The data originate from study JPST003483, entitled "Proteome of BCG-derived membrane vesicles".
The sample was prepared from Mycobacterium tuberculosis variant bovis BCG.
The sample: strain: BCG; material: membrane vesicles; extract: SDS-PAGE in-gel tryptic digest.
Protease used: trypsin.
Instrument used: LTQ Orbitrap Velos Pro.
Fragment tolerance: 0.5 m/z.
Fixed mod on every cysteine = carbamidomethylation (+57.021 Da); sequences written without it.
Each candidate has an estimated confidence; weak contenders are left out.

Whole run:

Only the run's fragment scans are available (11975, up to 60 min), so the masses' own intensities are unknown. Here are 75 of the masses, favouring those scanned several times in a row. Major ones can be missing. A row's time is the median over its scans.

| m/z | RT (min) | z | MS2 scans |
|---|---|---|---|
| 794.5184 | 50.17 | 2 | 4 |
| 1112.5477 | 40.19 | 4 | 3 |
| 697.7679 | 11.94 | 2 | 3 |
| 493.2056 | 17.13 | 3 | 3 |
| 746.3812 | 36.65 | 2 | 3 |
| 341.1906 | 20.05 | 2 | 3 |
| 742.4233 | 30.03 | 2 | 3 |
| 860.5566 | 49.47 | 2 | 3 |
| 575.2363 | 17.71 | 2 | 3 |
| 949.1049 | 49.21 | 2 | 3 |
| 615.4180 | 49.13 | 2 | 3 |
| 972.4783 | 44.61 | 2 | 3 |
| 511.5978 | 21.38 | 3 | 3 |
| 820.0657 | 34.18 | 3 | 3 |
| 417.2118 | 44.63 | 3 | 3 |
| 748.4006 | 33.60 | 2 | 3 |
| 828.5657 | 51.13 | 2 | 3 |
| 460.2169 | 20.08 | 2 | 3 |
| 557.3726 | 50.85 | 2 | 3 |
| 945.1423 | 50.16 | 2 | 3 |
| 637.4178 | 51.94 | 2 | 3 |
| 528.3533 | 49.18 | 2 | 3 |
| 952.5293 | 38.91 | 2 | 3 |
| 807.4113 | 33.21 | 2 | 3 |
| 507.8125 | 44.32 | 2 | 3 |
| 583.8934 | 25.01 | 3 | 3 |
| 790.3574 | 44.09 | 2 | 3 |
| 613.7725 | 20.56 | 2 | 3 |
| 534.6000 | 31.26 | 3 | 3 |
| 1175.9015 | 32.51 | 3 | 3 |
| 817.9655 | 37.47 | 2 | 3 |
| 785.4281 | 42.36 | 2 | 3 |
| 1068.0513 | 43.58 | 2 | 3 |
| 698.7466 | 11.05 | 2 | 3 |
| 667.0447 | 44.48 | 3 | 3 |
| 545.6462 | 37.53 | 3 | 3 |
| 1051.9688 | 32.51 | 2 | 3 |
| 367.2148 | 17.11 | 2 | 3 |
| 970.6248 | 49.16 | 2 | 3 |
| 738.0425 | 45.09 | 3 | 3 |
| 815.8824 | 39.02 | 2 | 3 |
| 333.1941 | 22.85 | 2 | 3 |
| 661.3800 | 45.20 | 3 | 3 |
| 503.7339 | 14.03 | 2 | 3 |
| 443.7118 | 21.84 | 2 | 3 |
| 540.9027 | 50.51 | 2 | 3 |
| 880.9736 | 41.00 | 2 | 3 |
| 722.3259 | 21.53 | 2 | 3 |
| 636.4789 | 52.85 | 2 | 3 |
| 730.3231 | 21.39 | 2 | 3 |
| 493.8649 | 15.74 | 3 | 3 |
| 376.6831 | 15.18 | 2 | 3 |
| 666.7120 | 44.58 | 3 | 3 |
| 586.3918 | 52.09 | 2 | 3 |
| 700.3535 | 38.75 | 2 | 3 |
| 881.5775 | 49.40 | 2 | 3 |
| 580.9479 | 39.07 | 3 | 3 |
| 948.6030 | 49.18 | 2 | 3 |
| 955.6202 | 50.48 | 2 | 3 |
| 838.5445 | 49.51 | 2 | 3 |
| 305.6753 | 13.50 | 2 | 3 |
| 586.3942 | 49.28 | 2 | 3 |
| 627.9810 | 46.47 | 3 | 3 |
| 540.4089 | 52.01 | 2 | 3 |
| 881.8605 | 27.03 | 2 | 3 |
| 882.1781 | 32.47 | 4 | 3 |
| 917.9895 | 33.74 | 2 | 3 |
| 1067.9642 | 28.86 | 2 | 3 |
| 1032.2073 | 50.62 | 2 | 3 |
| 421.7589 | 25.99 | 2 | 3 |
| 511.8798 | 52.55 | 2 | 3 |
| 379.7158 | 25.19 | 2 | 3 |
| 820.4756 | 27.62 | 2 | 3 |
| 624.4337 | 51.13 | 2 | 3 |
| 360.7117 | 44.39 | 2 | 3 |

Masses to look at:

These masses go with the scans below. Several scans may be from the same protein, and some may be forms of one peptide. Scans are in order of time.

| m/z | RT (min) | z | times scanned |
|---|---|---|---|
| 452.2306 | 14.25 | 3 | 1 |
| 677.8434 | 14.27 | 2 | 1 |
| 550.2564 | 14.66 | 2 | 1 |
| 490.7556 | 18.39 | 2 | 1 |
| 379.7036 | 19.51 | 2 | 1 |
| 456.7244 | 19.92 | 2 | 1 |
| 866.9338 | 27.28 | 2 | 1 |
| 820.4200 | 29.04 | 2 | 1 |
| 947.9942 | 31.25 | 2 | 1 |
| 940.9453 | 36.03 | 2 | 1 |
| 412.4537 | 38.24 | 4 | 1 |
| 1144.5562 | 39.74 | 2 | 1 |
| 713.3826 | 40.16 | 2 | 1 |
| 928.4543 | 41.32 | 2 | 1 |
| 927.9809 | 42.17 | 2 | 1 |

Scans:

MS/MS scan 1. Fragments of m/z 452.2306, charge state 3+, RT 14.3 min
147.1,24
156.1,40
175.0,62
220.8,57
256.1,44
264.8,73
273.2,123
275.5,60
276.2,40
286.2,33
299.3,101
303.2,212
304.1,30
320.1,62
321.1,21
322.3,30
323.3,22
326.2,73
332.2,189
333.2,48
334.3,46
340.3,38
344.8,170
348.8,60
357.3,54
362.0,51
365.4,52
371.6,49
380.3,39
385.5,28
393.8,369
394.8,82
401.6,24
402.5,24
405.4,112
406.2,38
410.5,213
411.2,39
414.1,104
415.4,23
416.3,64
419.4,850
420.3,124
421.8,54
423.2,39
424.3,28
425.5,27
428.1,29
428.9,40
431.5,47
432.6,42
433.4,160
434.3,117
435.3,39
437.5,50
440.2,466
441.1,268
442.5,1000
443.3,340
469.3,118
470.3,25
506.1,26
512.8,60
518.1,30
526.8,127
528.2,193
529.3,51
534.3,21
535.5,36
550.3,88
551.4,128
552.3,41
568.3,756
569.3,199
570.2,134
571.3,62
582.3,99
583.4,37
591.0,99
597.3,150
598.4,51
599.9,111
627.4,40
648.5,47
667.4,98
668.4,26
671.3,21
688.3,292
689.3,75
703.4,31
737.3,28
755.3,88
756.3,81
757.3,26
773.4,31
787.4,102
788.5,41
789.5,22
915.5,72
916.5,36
Fragment annotation: 175.0 [y(1)] | 303.2 [y(2)] | 440.2 [y(3)] | 568.3 [y(4)] | 667.4 [y(5)] | 599.9 [y(10)++] | 256.1 [b(2)] | 357.3 [b(3)] | 528.2 [b(5)] | 688.3 [b(6)] | 344.8 [b(6)++] | 787.4 [b(7)] | 915.5 [b(8)] | 526.8 [b(9)++] | 551.4 [y(4)-NH3] | 414.1 [y(6)++ or b(4)] | 550.3 [y(9)++ or y(4)-H2O] | 591.0 [b(10)++ or y(10)-H2O++] | 529.3 [b(5) isotope] | 552.3 [y(4)-NH3 isotope] | 569.3 [y(4) isotope] | 668.4 [y(5) isotope] | 689.3 [b(6) isotope] | 788.5 [b(7) isotope] | 916.5 [b(8) isotope]
Best candidate: RVTGNCVQHQR
Assignment confidence: near certain, 99%
Could also be: none
Protein: Small ribosomal subunit protein bS18A (rpsR1, P9WH49)

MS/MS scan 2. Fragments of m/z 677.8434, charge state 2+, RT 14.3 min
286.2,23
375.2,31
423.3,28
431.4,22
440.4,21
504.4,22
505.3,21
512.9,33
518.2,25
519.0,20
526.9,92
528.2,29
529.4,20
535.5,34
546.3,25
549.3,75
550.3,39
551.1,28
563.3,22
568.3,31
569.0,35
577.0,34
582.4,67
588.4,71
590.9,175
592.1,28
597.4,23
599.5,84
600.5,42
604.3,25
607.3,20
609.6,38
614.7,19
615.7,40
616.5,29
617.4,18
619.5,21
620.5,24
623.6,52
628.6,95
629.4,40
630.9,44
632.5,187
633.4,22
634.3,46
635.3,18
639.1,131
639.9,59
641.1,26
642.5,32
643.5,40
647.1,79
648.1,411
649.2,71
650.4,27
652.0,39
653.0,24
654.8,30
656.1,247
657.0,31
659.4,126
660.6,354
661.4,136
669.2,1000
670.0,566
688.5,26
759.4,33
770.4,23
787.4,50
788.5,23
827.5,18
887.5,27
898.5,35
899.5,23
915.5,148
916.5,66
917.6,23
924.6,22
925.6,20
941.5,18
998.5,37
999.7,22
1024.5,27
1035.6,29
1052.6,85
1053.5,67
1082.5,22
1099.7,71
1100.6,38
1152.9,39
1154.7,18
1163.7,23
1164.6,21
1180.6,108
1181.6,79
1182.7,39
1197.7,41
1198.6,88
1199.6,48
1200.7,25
Same neutral mass as scan 1, at another charge and at about the same time. Recurring here: scan 1's b(6), b(7), b(8), b(9)++, y(3) and y(4).
Fragment annotation: 440.4 [y(3)] | 568.3 [y(4)] | 941.5 [y(7)] | 998.5 [y(8)] | 1198.6 [y(10)] | 688.5 [b(6)] | 787.4 [b(7)] | 915.5 [b(8)] | 1052.6 [b(9)] | 526.9 [b(9)++] | 1180.6 [b(10)] | 286.2 [y(2)-NH3] | 1082.5 [y(9)-NH3] | 770.4 [b(7)-NH3] | 898.5 [b(8)-NH3] | 1035.6 [b(9)-NH3] | 590.9 [b(10)++ or y(10)-H2O++] | 669.2 [parent-H2O++] | 788.5 [b(7) isotope] | 899.5 [b(8)-NH3 isotope] | 916.5 [b(8) isotope] | 999.7 [y(8) isotope] | 1053.5 [b(9) isotope] | 1199.6 [y(10) isotope]
Best candidate: RVTGNCVQHQR
Assignment confidence: near certain, 99%
Could also be: none
Protein: Small ribosomal subunit protein bS18A (rpsR1, P9WH49)

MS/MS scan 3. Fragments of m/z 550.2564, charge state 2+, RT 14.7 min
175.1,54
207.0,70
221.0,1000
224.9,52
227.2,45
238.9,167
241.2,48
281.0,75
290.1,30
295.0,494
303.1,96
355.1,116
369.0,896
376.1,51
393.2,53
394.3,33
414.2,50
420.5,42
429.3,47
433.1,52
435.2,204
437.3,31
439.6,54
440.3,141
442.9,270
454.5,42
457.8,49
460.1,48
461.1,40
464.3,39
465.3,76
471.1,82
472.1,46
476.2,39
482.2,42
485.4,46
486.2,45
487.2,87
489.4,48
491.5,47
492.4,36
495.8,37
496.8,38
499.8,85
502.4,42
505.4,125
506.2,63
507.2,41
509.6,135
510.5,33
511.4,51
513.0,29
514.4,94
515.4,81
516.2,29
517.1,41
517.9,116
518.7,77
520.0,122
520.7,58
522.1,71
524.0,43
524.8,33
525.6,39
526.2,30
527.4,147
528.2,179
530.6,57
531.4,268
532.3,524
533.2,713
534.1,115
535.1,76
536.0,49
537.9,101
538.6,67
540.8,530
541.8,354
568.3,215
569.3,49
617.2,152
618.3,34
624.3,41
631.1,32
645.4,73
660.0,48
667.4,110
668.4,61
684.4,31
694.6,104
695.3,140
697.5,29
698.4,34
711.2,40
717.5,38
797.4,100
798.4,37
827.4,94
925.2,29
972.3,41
Relative to scan 1, this peptide measures about 255.17 Da lighter. The peaks in common include that scan's y(1), y(2), y(3), y(4) and y(5). Moved by the same mass: that scan's b(6) to 433.1 (b(4) here), b(7) to 532.3 (b(5) here).
Fragment annotation: 175.1 [y(1)] | 303.1 [y(2)] | 440.3 [y(3)] | 568.3 [y(4)] | 667.4 [y(5)] | 827.4 [y(6)] | 499.8 [y(8)++] | 433.1 [b(4)] | 532.3 [b(5)] | 797.4 [b(7)] | 540.8 [parent-H2O++] | 569.3 [y(4) isotope] | 668.4 [y(5) isotope] | 798.4 [b(7) isotope]
Best candidate: TGNCVQHQR
Assignment confidence: near certain, 99%
Could also be: none
Protein: Small ribosomal subunit protein bS18A (rpsR1, P9WH49)

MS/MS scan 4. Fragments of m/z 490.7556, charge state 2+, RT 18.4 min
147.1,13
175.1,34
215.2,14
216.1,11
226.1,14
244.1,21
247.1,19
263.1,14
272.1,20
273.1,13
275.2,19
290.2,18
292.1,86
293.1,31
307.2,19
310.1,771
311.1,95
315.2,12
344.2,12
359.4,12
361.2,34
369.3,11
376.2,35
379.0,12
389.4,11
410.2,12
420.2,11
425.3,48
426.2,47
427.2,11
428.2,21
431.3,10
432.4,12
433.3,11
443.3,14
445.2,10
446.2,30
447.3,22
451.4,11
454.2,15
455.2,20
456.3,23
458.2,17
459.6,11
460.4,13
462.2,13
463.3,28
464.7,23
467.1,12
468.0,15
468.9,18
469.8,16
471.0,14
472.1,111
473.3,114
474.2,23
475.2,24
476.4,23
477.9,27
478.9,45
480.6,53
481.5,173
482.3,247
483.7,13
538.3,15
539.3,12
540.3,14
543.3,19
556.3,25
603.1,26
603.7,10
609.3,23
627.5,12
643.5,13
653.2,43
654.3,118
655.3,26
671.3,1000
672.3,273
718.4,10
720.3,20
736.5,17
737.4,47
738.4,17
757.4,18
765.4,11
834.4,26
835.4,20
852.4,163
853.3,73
Fragment annotation: 310.1 [y(2)] | 609.3 [y(5)] | 737.4 [y(6)] | 852.4 [y(7)] | 244.1 [b(2)] | 556.3 [b(5)] | 671.3 [b(6)] | 292.1 [y(2)-H2O] | 653.2 [b(6)-H2O] | 654.3 [b(6)-NH3] | 481.5 [parent-H2O++] | 655.3 [b(6)-NH3 isotope] | 672.3 [b(6) isotope] | 738.4 [y(6) isotope] | 853.3 [y(7) isotope]
Best candidate: KDQAIDYK
Assignment confidence: near certain, 99%
Could also be: none
Protein: Small ribosomal subunit protein bS18A (rpsR1, P9WH49)

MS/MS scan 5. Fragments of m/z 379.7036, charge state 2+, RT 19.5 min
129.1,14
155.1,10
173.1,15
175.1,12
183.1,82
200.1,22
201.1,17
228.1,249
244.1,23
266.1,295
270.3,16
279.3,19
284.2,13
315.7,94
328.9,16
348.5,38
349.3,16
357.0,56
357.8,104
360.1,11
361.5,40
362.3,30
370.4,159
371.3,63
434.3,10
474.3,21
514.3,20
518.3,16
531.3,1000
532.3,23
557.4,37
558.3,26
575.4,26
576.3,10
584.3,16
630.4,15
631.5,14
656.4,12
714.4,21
Fragment annotation: 531.3 [y(4)] | 266.1 [y(4)++] | 315.7 [y(5)++] | 228.1 [b(3)] | 200.1 [a(3)] | 370.4 [parent-H2O++] | 532.3 [y(4) isotope]
Best candidate: AGVPMQR
Assignment confidence: very likely, 90%
Could also be: none
Protein: Probable M18 family aminopeptidase 2 (apeB, P9WHT1) (or a close relative)

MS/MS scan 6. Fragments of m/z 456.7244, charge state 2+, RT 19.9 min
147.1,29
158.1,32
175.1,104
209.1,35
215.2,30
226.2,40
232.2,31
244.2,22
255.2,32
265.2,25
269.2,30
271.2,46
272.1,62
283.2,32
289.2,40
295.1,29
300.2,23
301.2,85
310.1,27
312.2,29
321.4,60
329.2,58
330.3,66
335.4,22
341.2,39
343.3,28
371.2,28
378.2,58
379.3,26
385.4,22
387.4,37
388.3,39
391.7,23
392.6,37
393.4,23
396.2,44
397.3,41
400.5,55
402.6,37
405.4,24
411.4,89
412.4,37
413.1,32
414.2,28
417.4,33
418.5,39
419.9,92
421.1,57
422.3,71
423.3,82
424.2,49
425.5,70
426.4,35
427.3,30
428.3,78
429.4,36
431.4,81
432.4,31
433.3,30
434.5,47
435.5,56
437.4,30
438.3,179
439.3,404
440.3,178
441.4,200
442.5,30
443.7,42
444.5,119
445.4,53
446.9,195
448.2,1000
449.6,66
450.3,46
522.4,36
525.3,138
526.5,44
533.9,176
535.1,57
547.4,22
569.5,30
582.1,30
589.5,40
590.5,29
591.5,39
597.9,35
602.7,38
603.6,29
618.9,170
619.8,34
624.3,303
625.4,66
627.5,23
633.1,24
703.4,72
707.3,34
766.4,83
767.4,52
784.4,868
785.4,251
Fragment annotation: 147.1 [y(1)] | 378.2 [y(3)] | 525.3 [y(4)] | 624.3 [y(5)] | 784.4 [y(6)] | 289.2 [b(2)] | 388.3 [b(3)] | 766.4 [b(6)] | 272.1 [b(2)-NH3] | 371.2 [b(3)-NH3] | 526.5 [y(4) isotope] | 625.4 [y(5) isotope] | 785.4 [y(6) isotope]
Best candidate: KCVFCAK
Assignment confidence: very likely, 90%
Could also be: none
Protein: Small ribosomal subunit protein bS18A (rpsR1, P9WH49)

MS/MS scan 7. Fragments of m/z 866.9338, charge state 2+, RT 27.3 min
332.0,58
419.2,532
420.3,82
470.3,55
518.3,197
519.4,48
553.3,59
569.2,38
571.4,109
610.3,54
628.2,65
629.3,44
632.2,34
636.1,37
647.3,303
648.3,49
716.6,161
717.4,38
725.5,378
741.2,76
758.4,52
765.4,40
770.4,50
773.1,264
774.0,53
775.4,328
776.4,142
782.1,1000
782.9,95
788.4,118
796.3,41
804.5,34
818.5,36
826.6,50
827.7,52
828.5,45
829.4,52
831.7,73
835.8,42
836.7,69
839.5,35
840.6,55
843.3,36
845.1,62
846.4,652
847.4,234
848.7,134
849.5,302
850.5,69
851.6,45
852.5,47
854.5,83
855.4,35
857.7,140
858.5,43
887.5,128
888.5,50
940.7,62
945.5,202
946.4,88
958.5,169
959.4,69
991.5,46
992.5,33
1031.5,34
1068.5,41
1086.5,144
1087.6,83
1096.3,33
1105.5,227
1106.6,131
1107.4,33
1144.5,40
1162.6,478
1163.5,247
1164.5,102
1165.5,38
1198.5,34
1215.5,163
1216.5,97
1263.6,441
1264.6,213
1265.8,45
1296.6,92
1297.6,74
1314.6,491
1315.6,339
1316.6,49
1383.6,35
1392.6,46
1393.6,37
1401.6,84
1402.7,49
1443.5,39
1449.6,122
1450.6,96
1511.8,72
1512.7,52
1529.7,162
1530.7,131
Fragment annotation: 419.2 [y(4)] | 518.3 [y(5)] | 647.3 [y(6)] | 775.4 [y(7)] | 846.4 [y(8)] | 945.5 [y(9)] | 1105.5 [y(10)] | 1162.6 [y(11)] | 1263.6 [y(12)] | 1392.6 [y(13)] | 1449.6 [y(14)] | 725.5 [y(14)++] | 782.1 [y(15)++] | 470.3 [b(5)] | 571.4 [b(6)] | 788.4 [b(8)] | 887.5 [b(9)] | 958.5 [b(10)] | 1086.5 [b(11)] | 1215.5 [b(12)] | 1314.6 [b(13)] | 1401.6 [b(14)] | 1529.7 [b(15)] | 758.4 [y(7)-NH3] | 829.4 [y(8)-NH3] | 1144.5 [y(11)-H2O] | 773.1 [y(15)-H2O++] | 610.3 [b(7)-H2O] | 770.4 [b(8)-H2O] | 1068.5 [b(11)-H2O] | 1198.5 [b(12)-NH3] | 1296.6 [b(13)-H2O] | 1383.6 [b(14)-H2O] | 1511.8 [b(15)-H2O] | 420.3 [y(4) isotope] | 519.4 [y(5) isotope] | 648.3 [y(6) isotope] | 776.4 [y(7) isotope] | 847.4 [y(8) isotope] | 888.5 [b(9) isotope] | 946.4 [y(9) isotope] | 959.4 [b(10) isotope] | 1087.6 [b(11) isotope] | 1106.6 [y(10) isotope] | 1163.5 [y(11) isotope] | 1216.5 [b(12) isotope] | 1264.6 [y(12) isotope] | 1315.6 [b(13) isotope] | 1393.6 [y(13) isotope] | 1402.7 [b(14) isotope] | 1450.6 [y(14) isotope] | 1530.7 [b(15) isotope]
Best candidate: AVIGETGCVAQEVSQGK
Assignment confidence: near certain, 99%
Could also be: none
Protein: Zinc metalloprotease Rip1 (rip1, P9WHS3)

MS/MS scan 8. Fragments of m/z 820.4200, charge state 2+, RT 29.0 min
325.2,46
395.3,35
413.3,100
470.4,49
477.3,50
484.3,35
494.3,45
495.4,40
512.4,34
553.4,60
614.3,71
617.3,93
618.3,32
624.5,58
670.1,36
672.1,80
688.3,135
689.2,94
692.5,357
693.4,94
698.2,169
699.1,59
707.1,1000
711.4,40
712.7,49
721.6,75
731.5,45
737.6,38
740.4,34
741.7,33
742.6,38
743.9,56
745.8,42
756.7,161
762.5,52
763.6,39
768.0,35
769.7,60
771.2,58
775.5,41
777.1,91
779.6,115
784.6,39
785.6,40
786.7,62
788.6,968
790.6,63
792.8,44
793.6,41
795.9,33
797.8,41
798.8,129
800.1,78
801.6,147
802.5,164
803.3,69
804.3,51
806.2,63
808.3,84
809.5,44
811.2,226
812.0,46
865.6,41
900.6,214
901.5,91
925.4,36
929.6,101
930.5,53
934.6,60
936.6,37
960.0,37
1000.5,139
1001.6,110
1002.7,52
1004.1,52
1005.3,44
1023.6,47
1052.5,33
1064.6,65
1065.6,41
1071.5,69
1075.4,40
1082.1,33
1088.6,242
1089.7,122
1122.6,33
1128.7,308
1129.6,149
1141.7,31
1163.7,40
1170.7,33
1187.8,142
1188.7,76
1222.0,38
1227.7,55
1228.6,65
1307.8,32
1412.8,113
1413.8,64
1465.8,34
Fragment annotation: 470.4 [y(4)] | 617.3 [y(5)] | 688.3 [y(6)] | 801.6 [y(7)] | 929.6 [y(8)] | 1000.5 [y(9)] | 1071.5 [y(10)] | 1128.7 [y(11)] | 1227.7 [y(12)] | 413.3 [b(4)] | 512.4 [b(5)] | 711.4 [b(8)] | 1023.6 [b(11)] | 1170.7 [b(12)] | 1307.8 [b(13)] | 698.2 [b(14)++] | 1465.8 [b(15)] | 395.3 [b(4)-H2O] | 494.3 [b(5)-H2O] | 934.6 [b(10)-H2O] | 484.3 [a(5)] | 618.3 [y(5) isotope] | 930.5 [y(8) isotope] | 1001.6 [y(9) isotope] | 1129.6 [y(11) isotope]
Best candidate: PTVDVGAAQLAM[Oxidation]HSAR
Assignment confidence: near certain, 99%
Could also be: none
Protein: Probable M18 family aminopeptidase 2 (apeB, P9WHT1)

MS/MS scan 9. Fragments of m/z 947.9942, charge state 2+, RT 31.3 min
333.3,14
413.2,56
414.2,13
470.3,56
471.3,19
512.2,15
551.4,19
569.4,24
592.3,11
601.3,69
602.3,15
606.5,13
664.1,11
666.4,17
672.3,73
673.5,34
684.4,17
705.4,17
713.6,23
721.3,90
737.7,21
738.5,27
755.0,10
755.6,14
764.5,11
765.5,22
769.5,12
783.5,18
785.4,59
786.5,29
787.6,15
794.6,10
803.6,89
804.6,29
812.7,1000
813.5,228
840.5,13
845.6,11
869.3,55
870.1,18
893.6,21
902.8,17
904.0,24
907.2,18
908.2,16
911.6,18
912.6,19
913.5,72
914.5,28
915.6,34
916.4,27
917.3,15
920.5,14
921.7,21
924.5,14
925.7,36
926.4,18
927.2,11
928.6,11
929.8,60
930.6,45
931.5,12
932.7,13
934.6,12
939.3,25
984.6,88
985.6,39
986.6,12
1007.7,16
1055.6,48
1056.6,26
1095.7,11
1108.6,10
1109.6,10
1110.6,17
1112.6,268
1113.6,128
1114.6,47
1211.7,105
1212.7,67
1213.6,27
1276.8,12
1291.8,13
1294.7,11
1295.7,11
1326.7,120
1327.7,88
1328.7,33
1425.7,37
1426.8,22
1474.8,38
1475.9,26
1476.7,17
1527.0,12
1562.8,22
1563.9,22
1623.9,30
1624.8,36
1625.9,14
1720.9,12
Fragment annotation: 601.3 [y(5)] | 672.3 [y(6)] | 785.4 [y(7)] | 913.5 [y(8)] | 984.6 [y(9)] | 1055.6 [y(10)] | 1112.6 [y(11)] | 1211.7 [y(12)] | 1326.7 [y(13)] | 713.6 [y(14)++] | 1623.9 [y(16)] | 812.7 [y(16)++] | 569.4 [b(6)] | 1562.8 [b(16)] | 803.6 [y(16)-H2O++] | 765.5 [b(8)-H2O] | 893.6 [b(10)-H2O] | 939.3 [parent-H2O++] | 602.3 [y(5) isotope] | 673.5 [y(6) isotope] | 786.5 [y(7) isotope] | 914.5 [y(8) isotope] | 985.6 [y(9) isotope] | 1056.6 [y(10) isotope] | 1113.6 [y(11) isotope] | 1212.7 [y(12) isotope] | 1327.7 [y(13) isotope] | 1563.9 [b(16) isotope] | 1624.8 [y(16) isotope]
Best candidate: TGIPTVDVGAAQLAMHSAR
Assignment confidence: near certain, 99%
Could also be: none
Protein: Probable M18 family aminopeptidase 2 (apeB, P9WHT1)

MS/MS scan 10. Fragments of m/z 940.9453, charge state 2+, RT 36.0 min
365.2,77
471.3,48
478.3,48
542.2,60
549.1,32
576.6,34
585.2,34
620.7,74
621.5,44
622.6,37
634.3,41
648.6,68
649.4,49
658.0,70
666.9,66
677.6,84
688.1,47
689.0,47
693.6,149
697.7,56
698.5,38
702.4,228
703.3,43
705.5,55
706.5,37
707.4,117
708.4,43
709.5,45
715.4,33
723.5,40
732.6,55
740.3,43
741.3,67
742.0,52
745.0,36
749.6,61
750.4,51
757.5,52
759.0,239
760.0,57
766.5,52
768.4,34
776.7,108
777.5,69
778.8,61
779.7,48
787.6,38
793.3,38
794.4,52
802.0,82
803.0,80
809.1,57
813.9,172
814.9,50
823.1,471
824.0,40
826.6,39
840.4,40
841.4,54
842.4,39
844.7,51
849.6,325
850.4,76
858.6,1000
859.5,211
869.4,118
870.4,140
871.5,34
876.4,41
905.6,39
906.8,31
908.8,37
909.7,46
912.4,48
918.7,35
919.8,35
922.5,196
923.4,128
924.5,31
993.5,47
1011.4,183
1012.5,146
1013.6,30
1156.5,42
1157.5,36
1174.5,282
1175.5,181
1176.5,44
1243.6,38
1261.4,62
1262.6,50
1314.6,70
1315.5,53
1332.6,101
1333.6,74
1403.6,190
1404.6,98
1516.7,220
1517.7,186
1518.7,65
Fragment annotation: 365.2 [y(3)] | 478.3 [y(4)] | 707.4 [y(7)] | 870.4 [y(8)] | 1012.5 [y(10)] | 876.4 [y(17)++] | 869.4 [b(8)] | 1011.4 [b(10)] | 1174.5 [b(11)] | 1261.4 [b(12)] | 1332.6 [b(13)] | 1403.6 [b(14)] | 702.4 [b(14)++] | 1516.7 [b(15)] | 759.0 [b(15)++] | 823.1 [b(16)++] | 858.6 [b(17)++] | 993.5 [b(10)-H2O] | 1156.5 [b(11)-H2O] | 1314.6 [b(13)-H2O] | 849.6 [b(17)-H2O++] | 841.4 [a(8)] | 912.4 [a(9)] | 708.4 [y(7) isotope] | 871.5 [y(8) isotope] | 1013.6 [y(10) isotope] | 1157.5 [b(11)-H2O isotope] | 1175.5 [b(11) isotope] | 1262.6 [b(12) isotope] | 1315.5 [b(13)-H2O isotope] | 1333.6 [b(13) isotope] | 1404.6 [b(14) isotope] | 1517.7 [b(15) isotope]
Best candidate: ELM[Oxidation]GAHDVAAYSAALQAF
Assignment confidence: near certain, 98%
Could also be: none
Protein: Probable M18 family aminopeptidase 2 (apeB, P9WHT1)

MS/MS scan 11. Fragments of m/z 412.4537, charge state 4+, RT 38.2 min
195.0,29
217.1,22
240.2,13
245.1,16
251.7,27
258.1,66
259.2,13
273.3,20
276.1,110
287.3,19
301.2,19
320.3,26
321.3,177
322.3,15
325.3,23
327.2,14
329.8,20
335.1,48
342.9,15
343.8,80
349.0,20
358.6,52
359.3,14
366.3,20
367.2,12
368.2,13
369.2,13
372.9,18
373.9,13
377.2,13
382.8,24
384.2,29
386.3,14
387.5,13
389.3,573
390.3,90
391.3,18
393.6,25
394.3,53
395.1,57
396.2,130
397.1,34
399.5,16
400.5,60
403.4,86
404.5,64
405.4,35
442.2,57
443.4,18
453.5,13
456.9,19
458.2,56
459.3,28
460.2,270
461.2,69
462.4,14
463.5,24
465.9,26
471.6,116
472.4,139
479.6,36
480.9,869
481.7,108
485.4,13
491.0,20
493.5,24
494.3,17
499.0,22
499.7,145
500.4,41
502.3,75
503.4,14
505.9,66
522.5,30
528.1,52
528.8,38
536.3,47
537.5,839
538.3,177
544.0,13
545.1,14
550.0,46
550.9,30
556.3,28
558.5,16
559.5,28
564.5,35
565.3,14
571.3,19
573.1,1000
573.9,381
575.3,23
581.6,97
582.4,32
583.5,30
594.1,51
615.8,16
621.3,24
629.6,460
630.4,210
Fragment annotation: nothing assigned
Best candidate: unidentified

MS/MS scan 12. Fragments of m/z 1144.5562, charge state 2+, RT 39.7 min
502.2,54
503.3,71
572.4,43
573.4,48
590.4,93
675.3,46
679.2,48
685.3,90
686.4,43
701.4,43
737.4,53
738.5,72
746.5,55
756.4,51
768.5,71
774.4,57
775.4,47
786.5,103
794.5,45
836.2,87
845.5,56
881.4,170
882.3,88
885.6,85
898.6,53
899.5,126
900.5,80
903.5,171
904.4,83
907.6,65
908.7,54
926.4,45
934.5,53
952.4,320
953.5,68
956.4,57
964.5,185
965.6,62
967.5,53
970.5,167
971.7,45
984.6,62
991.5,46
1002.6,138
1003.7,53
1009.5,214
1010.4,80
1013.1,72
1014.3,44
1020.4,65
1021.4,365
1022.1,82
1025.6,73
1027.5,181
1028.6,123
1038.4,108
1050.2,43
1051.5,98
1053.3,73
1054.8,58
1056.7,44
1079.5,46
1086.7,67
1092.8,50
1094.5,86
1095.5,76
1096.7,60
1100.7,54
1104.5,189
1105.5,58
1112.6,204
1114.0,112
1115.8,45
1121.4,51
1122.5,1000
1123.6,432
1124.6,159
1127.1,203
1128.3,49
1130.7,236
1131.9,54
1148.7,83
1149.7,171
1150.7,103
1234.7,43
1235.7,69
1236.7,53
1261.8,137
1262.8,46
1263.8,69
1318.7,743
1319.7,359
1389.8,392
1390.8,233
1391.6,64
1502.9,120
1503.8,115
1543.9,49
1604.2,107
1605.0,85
Fragment annotation: 503.3 [y(5)] | 590.4 [y(6)] | 737.4 [y(7)] | 907.6 [y(9)] | 964.5 [y(10)] | 1051.5 [y(11)] | 1148.7 [y(12)] | 1261.8 [y(13)] | 1318.7 [y(14)] | 1389.8 [y(15)] | 1502.9 [y(16)] | 685.3 [b(6)] | 786.5 [b(7)] | 899.5 [b(8)] | 970.5 [b(9)] | 1027.5 [b(10)] | 572.4 [y(6)-H2O] | 573.4 [y(6)-NH3] | 1130.7 [y(12)-H2O] | 768.5 [b(7)-H2O] | 881.4 [b(8)-H2O] | 952.4 [b(9)-H2O] | 1009.5 [b(10)-H2O] | 1122.5 [b(11)-H2O] | 1112.6 [a(11)] | 686.4 [b(6) isotope] | 882.3 [b(8)-H2O isotope] | 900.5 [b(8) isotope] | 953.5 [b(9)-H2O isotope] | 965.6 [y(10) isotope] | 971.7 [b(9) isotope] | 1010.4 [b(10)-H2O isotope] | 1028.6 [b(10) isotope] | 1123.6 [b(11)-H2O isotope] | 1131.9 [y(12)-H2O isotope] | 1262.8 [y(13) isotope] | 1319.7 [y(14) isotope] | 1390.8 [y(15) isotope] | 1503.8 [y(16) isotope]
Best candidate: SDYDGFTLAGIPSGGLFSGAEVK
Assignment confidence: near certain, 99%
Could also be: none
Protein: Probable lipoprotein aminopeptidase LpqL (lpqL, P96264)

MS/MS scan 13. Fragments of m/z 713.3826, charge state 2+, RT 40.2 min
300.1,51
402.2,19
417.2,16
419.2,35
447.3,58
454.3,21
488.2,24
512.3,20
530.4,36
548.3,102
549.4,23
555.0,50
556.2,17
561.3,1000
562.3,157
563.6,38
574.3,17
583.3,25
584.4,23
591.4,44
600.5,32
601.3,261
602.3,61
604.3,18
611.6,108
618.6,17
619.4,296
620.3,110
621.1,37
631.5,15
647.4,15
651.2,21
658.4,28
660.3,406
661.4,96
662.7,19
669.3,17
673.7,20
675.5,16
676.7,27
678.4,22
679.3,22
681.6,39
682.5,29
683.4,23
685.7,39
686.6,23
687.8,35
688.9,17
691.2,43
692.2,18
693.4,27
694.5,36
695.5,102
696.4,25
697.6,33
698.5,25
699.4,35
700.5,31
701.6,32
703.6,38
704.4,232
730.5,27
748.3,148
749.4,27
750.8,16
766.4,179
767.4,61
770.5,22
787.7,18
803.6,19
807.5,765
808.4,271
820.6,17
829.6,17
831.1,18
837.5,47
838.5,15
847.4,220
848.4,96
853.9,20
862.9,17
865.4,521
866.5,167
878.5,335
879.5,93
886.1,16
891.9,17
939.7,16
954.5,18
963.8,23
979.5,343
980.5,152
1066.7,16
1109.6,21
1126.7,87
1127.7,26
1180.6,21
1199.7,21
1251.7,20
Fragment annotation: 561.3 [y(5)] | 660.3 [y(6)] | 807.5 [y(7)] | 878.5 [y(8)] | 979.5 [y(9)] | 1126.7 [y(10)] | 548.3 [b(5)] | 619.4 [b(6)] | 766.4 [b(7)] | 865.4 [b(8)] | 1180.6 [b(11)] | 1251.7 [b(12)] | 611.6 [y(11)-H2O++] | 530.4 [b(5)-H2O] | 601.3 [b(6)-H2O] | 748.3 [b(7)-H2O] | 847.4 [b(8)-H2O] | 419.2 [a(4)] | 591.4 [a(6)] | 704.4 [parent-H2O++] | 549.4 [b(5) isotope] | 562.3 [y(5) isotope] | 602.3 [b(6)-H2O isotope] | 620.3 [b(6) isotope] | 661.4 [y(6) isotope] | 749.4 [b(7)-H2O isotope] | 767.4 [b(7) isotope] | 808.4 [y(7) isotope] | 848.4 [b(8)-H2O isotope] | 866.5 [b(8) isotope] | 879.5 [y(8) isotope] | 980.5 [y(9) isotope] | 1127.7 [y(10) isotope]
Best candidate: GELFTAFVPFAAR
Assignment confidence: near certain, 99%
Could also be: none
Protein: Galactose-1-phosphate uridylyltransferase (J8J21_01785, A0ABD4PTY0)

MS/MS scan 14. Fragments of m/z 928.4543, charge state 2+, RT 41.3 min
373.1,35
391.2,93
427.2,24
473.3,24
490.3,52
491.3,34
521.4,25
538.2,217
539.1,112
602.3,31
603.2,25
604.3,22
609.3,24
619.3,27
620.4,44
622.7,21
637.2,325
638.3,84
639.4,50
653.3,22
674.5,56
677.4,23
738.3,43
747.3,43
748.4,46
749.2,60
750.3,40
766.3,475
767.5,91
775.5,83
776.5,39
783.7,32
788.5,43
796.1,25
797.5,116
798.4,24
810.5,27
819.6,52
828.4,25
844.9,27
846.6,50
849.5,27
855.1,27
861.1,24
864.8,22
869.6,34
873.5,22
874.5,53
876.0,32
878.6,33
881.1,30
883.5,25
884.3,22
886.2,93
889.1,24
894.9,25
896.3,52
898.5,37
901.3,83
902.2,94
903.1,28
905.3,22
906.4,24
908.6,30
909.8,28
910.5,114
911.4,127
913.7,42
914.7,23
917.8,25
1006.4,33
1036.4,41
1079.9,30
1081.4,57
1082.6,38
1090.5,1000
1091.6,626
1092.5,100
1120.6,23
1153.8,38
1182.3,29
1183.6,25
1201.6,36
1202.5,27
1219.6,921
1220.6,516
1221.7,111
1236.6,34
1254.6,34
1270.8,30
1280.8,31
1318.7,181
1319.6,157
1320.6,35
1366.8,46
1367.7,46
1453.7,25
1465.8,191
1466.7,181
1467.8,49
Fragment annotation: 490.3 [y(4)] | 674.5 [y(6)] | 775.5 [y(7)] | 1090.5 [y(10)] | 1219.6 [y(11)] | 1318.7 [y(12)] | 797.5 [y(14)++] | 538.2 [b(4)] | 637.2 [b(5)] | 766.3 [b(6)] | 1081.4 [b(9)] | 1366.8 [b(12)] | 473.3 [y(4)-NH3] | 828.4 [y(8)-H2O] | 1201.6 [y(11)-H2O] | 619.3 [b(5)-H2O] | 748.4 [b(6)-H2O] | 749.2 [b(6)-NH3] | 1236.6 [b(11)-NH3] | 609.3 [a(5)] | 738.3 [a(6)] | 391.2 [b(3) or y(3)] | 1465.8 [y(13) or b(13)] | 638.3 [b(5) isotope] | 767.5 [b(6) isotope] | 776.5 [y(7) isotope] | 1091.6 [y(10) isotope] | 1220.6 [y(11) isotope] | 1319.6 [y(12) isotope] | 1367.7 [b(12) isotope]
Best candidate: DFQFVEPFATALVEDK
Assignment confidence: near certain, 99%
Could also be: none
Protein: Transcriptional regulatory protein EmbR (embR, P9WGJ9)

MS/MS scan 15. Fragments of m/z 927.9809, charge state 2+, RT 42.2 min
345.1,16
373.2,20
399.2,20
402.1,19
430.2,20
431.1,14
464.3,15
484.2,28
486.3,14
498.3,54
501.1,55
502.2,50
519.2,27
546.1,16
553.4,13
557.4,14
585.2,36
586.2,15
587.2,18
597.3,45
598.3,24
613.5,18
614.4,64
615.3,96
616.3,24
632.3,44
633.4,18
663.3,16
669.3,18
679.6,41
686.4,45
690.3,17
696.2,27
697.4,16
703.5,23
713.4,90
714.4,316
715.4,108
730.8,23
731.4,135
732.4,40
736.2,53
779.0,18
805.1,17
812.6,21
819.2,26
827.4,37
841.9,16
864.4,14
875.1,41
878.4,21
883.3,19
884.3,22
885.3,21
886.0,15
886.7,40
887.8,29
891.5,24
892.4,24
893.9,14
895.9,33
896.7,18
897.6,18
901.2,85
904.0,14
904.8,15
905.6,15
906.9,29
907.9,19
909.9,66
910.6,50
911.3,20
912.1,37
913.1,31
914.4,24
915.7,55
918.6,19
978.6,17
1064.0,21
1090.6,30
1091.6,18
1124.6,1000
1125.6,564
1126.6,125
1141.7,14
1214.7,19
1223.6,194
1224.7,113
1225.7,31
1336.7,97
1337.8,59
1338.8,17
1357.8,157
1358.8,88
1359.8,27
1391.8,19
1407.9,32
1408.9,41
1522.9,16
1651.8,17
Fragment annotation: 714.4 [y(6)] | 827.4 [y(7)] | 914.4 [y(8)] | 1124.6 [y(10)] | 1223.6 [y(11)] | 1336.7 [y(12)] | 1407.9 [y(13)] | 519.2 [b(5)] | 632.3 [b(6)] | 731.4 [b(7)] | 1141.7 [b(11)] | 501.1 [b(5)-H2O] | 614.4 [b(6)-H2O] | 615.3 [b(6)-NH3] | 713.4 [b(7)-H2O] | 703.5 [a(7)] | 616.3 [b(6)-NH3 isotope] | 633.4 [b(6) isotope] | 715.4 [y(6) isotope] | 732.4 [b(7) isotope] | 1125.6 [y(10) isotope] | 1224.7 [y(11) isotope] | 1337.8 [y(12) isotope]
Best candidate: EGNFALVPLSLYFAEGK
Assignment confidence: near certain, 99%
Could also be: none
Protein: SsrA-binding protein (smpB, P9WGD3)

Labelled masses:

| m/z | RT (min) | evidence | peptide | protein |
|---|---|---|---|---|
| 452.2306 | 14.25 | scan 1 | RVTGNCVQHQR | rpsR1 |
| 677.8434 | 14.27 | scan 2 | RVTGNCVQHQR | rpsR1 |
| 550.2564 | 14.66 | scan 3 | TGNCVQHQR | rpsR1 |
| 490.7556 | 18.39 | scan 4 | KDQAIDYK | rpsR1 |
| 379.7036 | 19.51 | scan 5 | AGVPMQR | apeB (or a close relative) |
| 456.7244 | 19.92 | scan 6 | KCVFCAK | rpsR1 |
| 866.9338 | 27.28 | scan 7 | AVIGETGCVAQEVSQGK | rip1 |
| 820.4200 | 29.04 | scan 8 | PTVDVGAAQLAM[Oxidation]HSAR | apeB |
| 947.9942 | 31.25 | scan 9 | TGIPTVDVGAAQLAMHSAR | apeB |
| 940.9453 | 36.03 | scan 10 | ELM[Oxidation]GAHDVAAYSAALQAF | apeB |
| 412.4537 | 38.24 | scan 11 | unknown | - |
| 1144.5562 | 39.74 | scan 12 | SDYDGFTLAGIPSGGLFSGAEVK | lpqL |
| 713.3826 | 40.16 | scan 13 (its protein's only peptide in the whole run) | GELFTAFVPFAAR | Galactose-1-phosphate uridylyltransferase (A0ABD4PTY0) (rests on one peptide) |
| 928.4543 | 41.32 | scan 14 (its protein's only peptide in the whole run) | DFQFVEPFATALVEDK | embR (rests on one peptide) |
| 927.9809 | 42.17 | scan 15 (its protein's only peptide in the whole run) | EGNFALVPLSLYFAEGK | smpB (rests on one peptide) |

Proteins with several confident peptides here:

- Scans 1, 2, 3, 4 and 6: 4 peptides of Small ribosomal subunit protein bS18A (rpsR1, P9WH49). These scans cover residues 19-33 and 52-62 of its 84 residues.
- Scans 5, 8, 9 and 10: 4 peptides of Probable M18 family aminopeptidase 2 (apeB, P9WHT1). These scans cover residues 362-368 and 389-425 of its 433 residues. 1 of the peptides could also come from a close relative.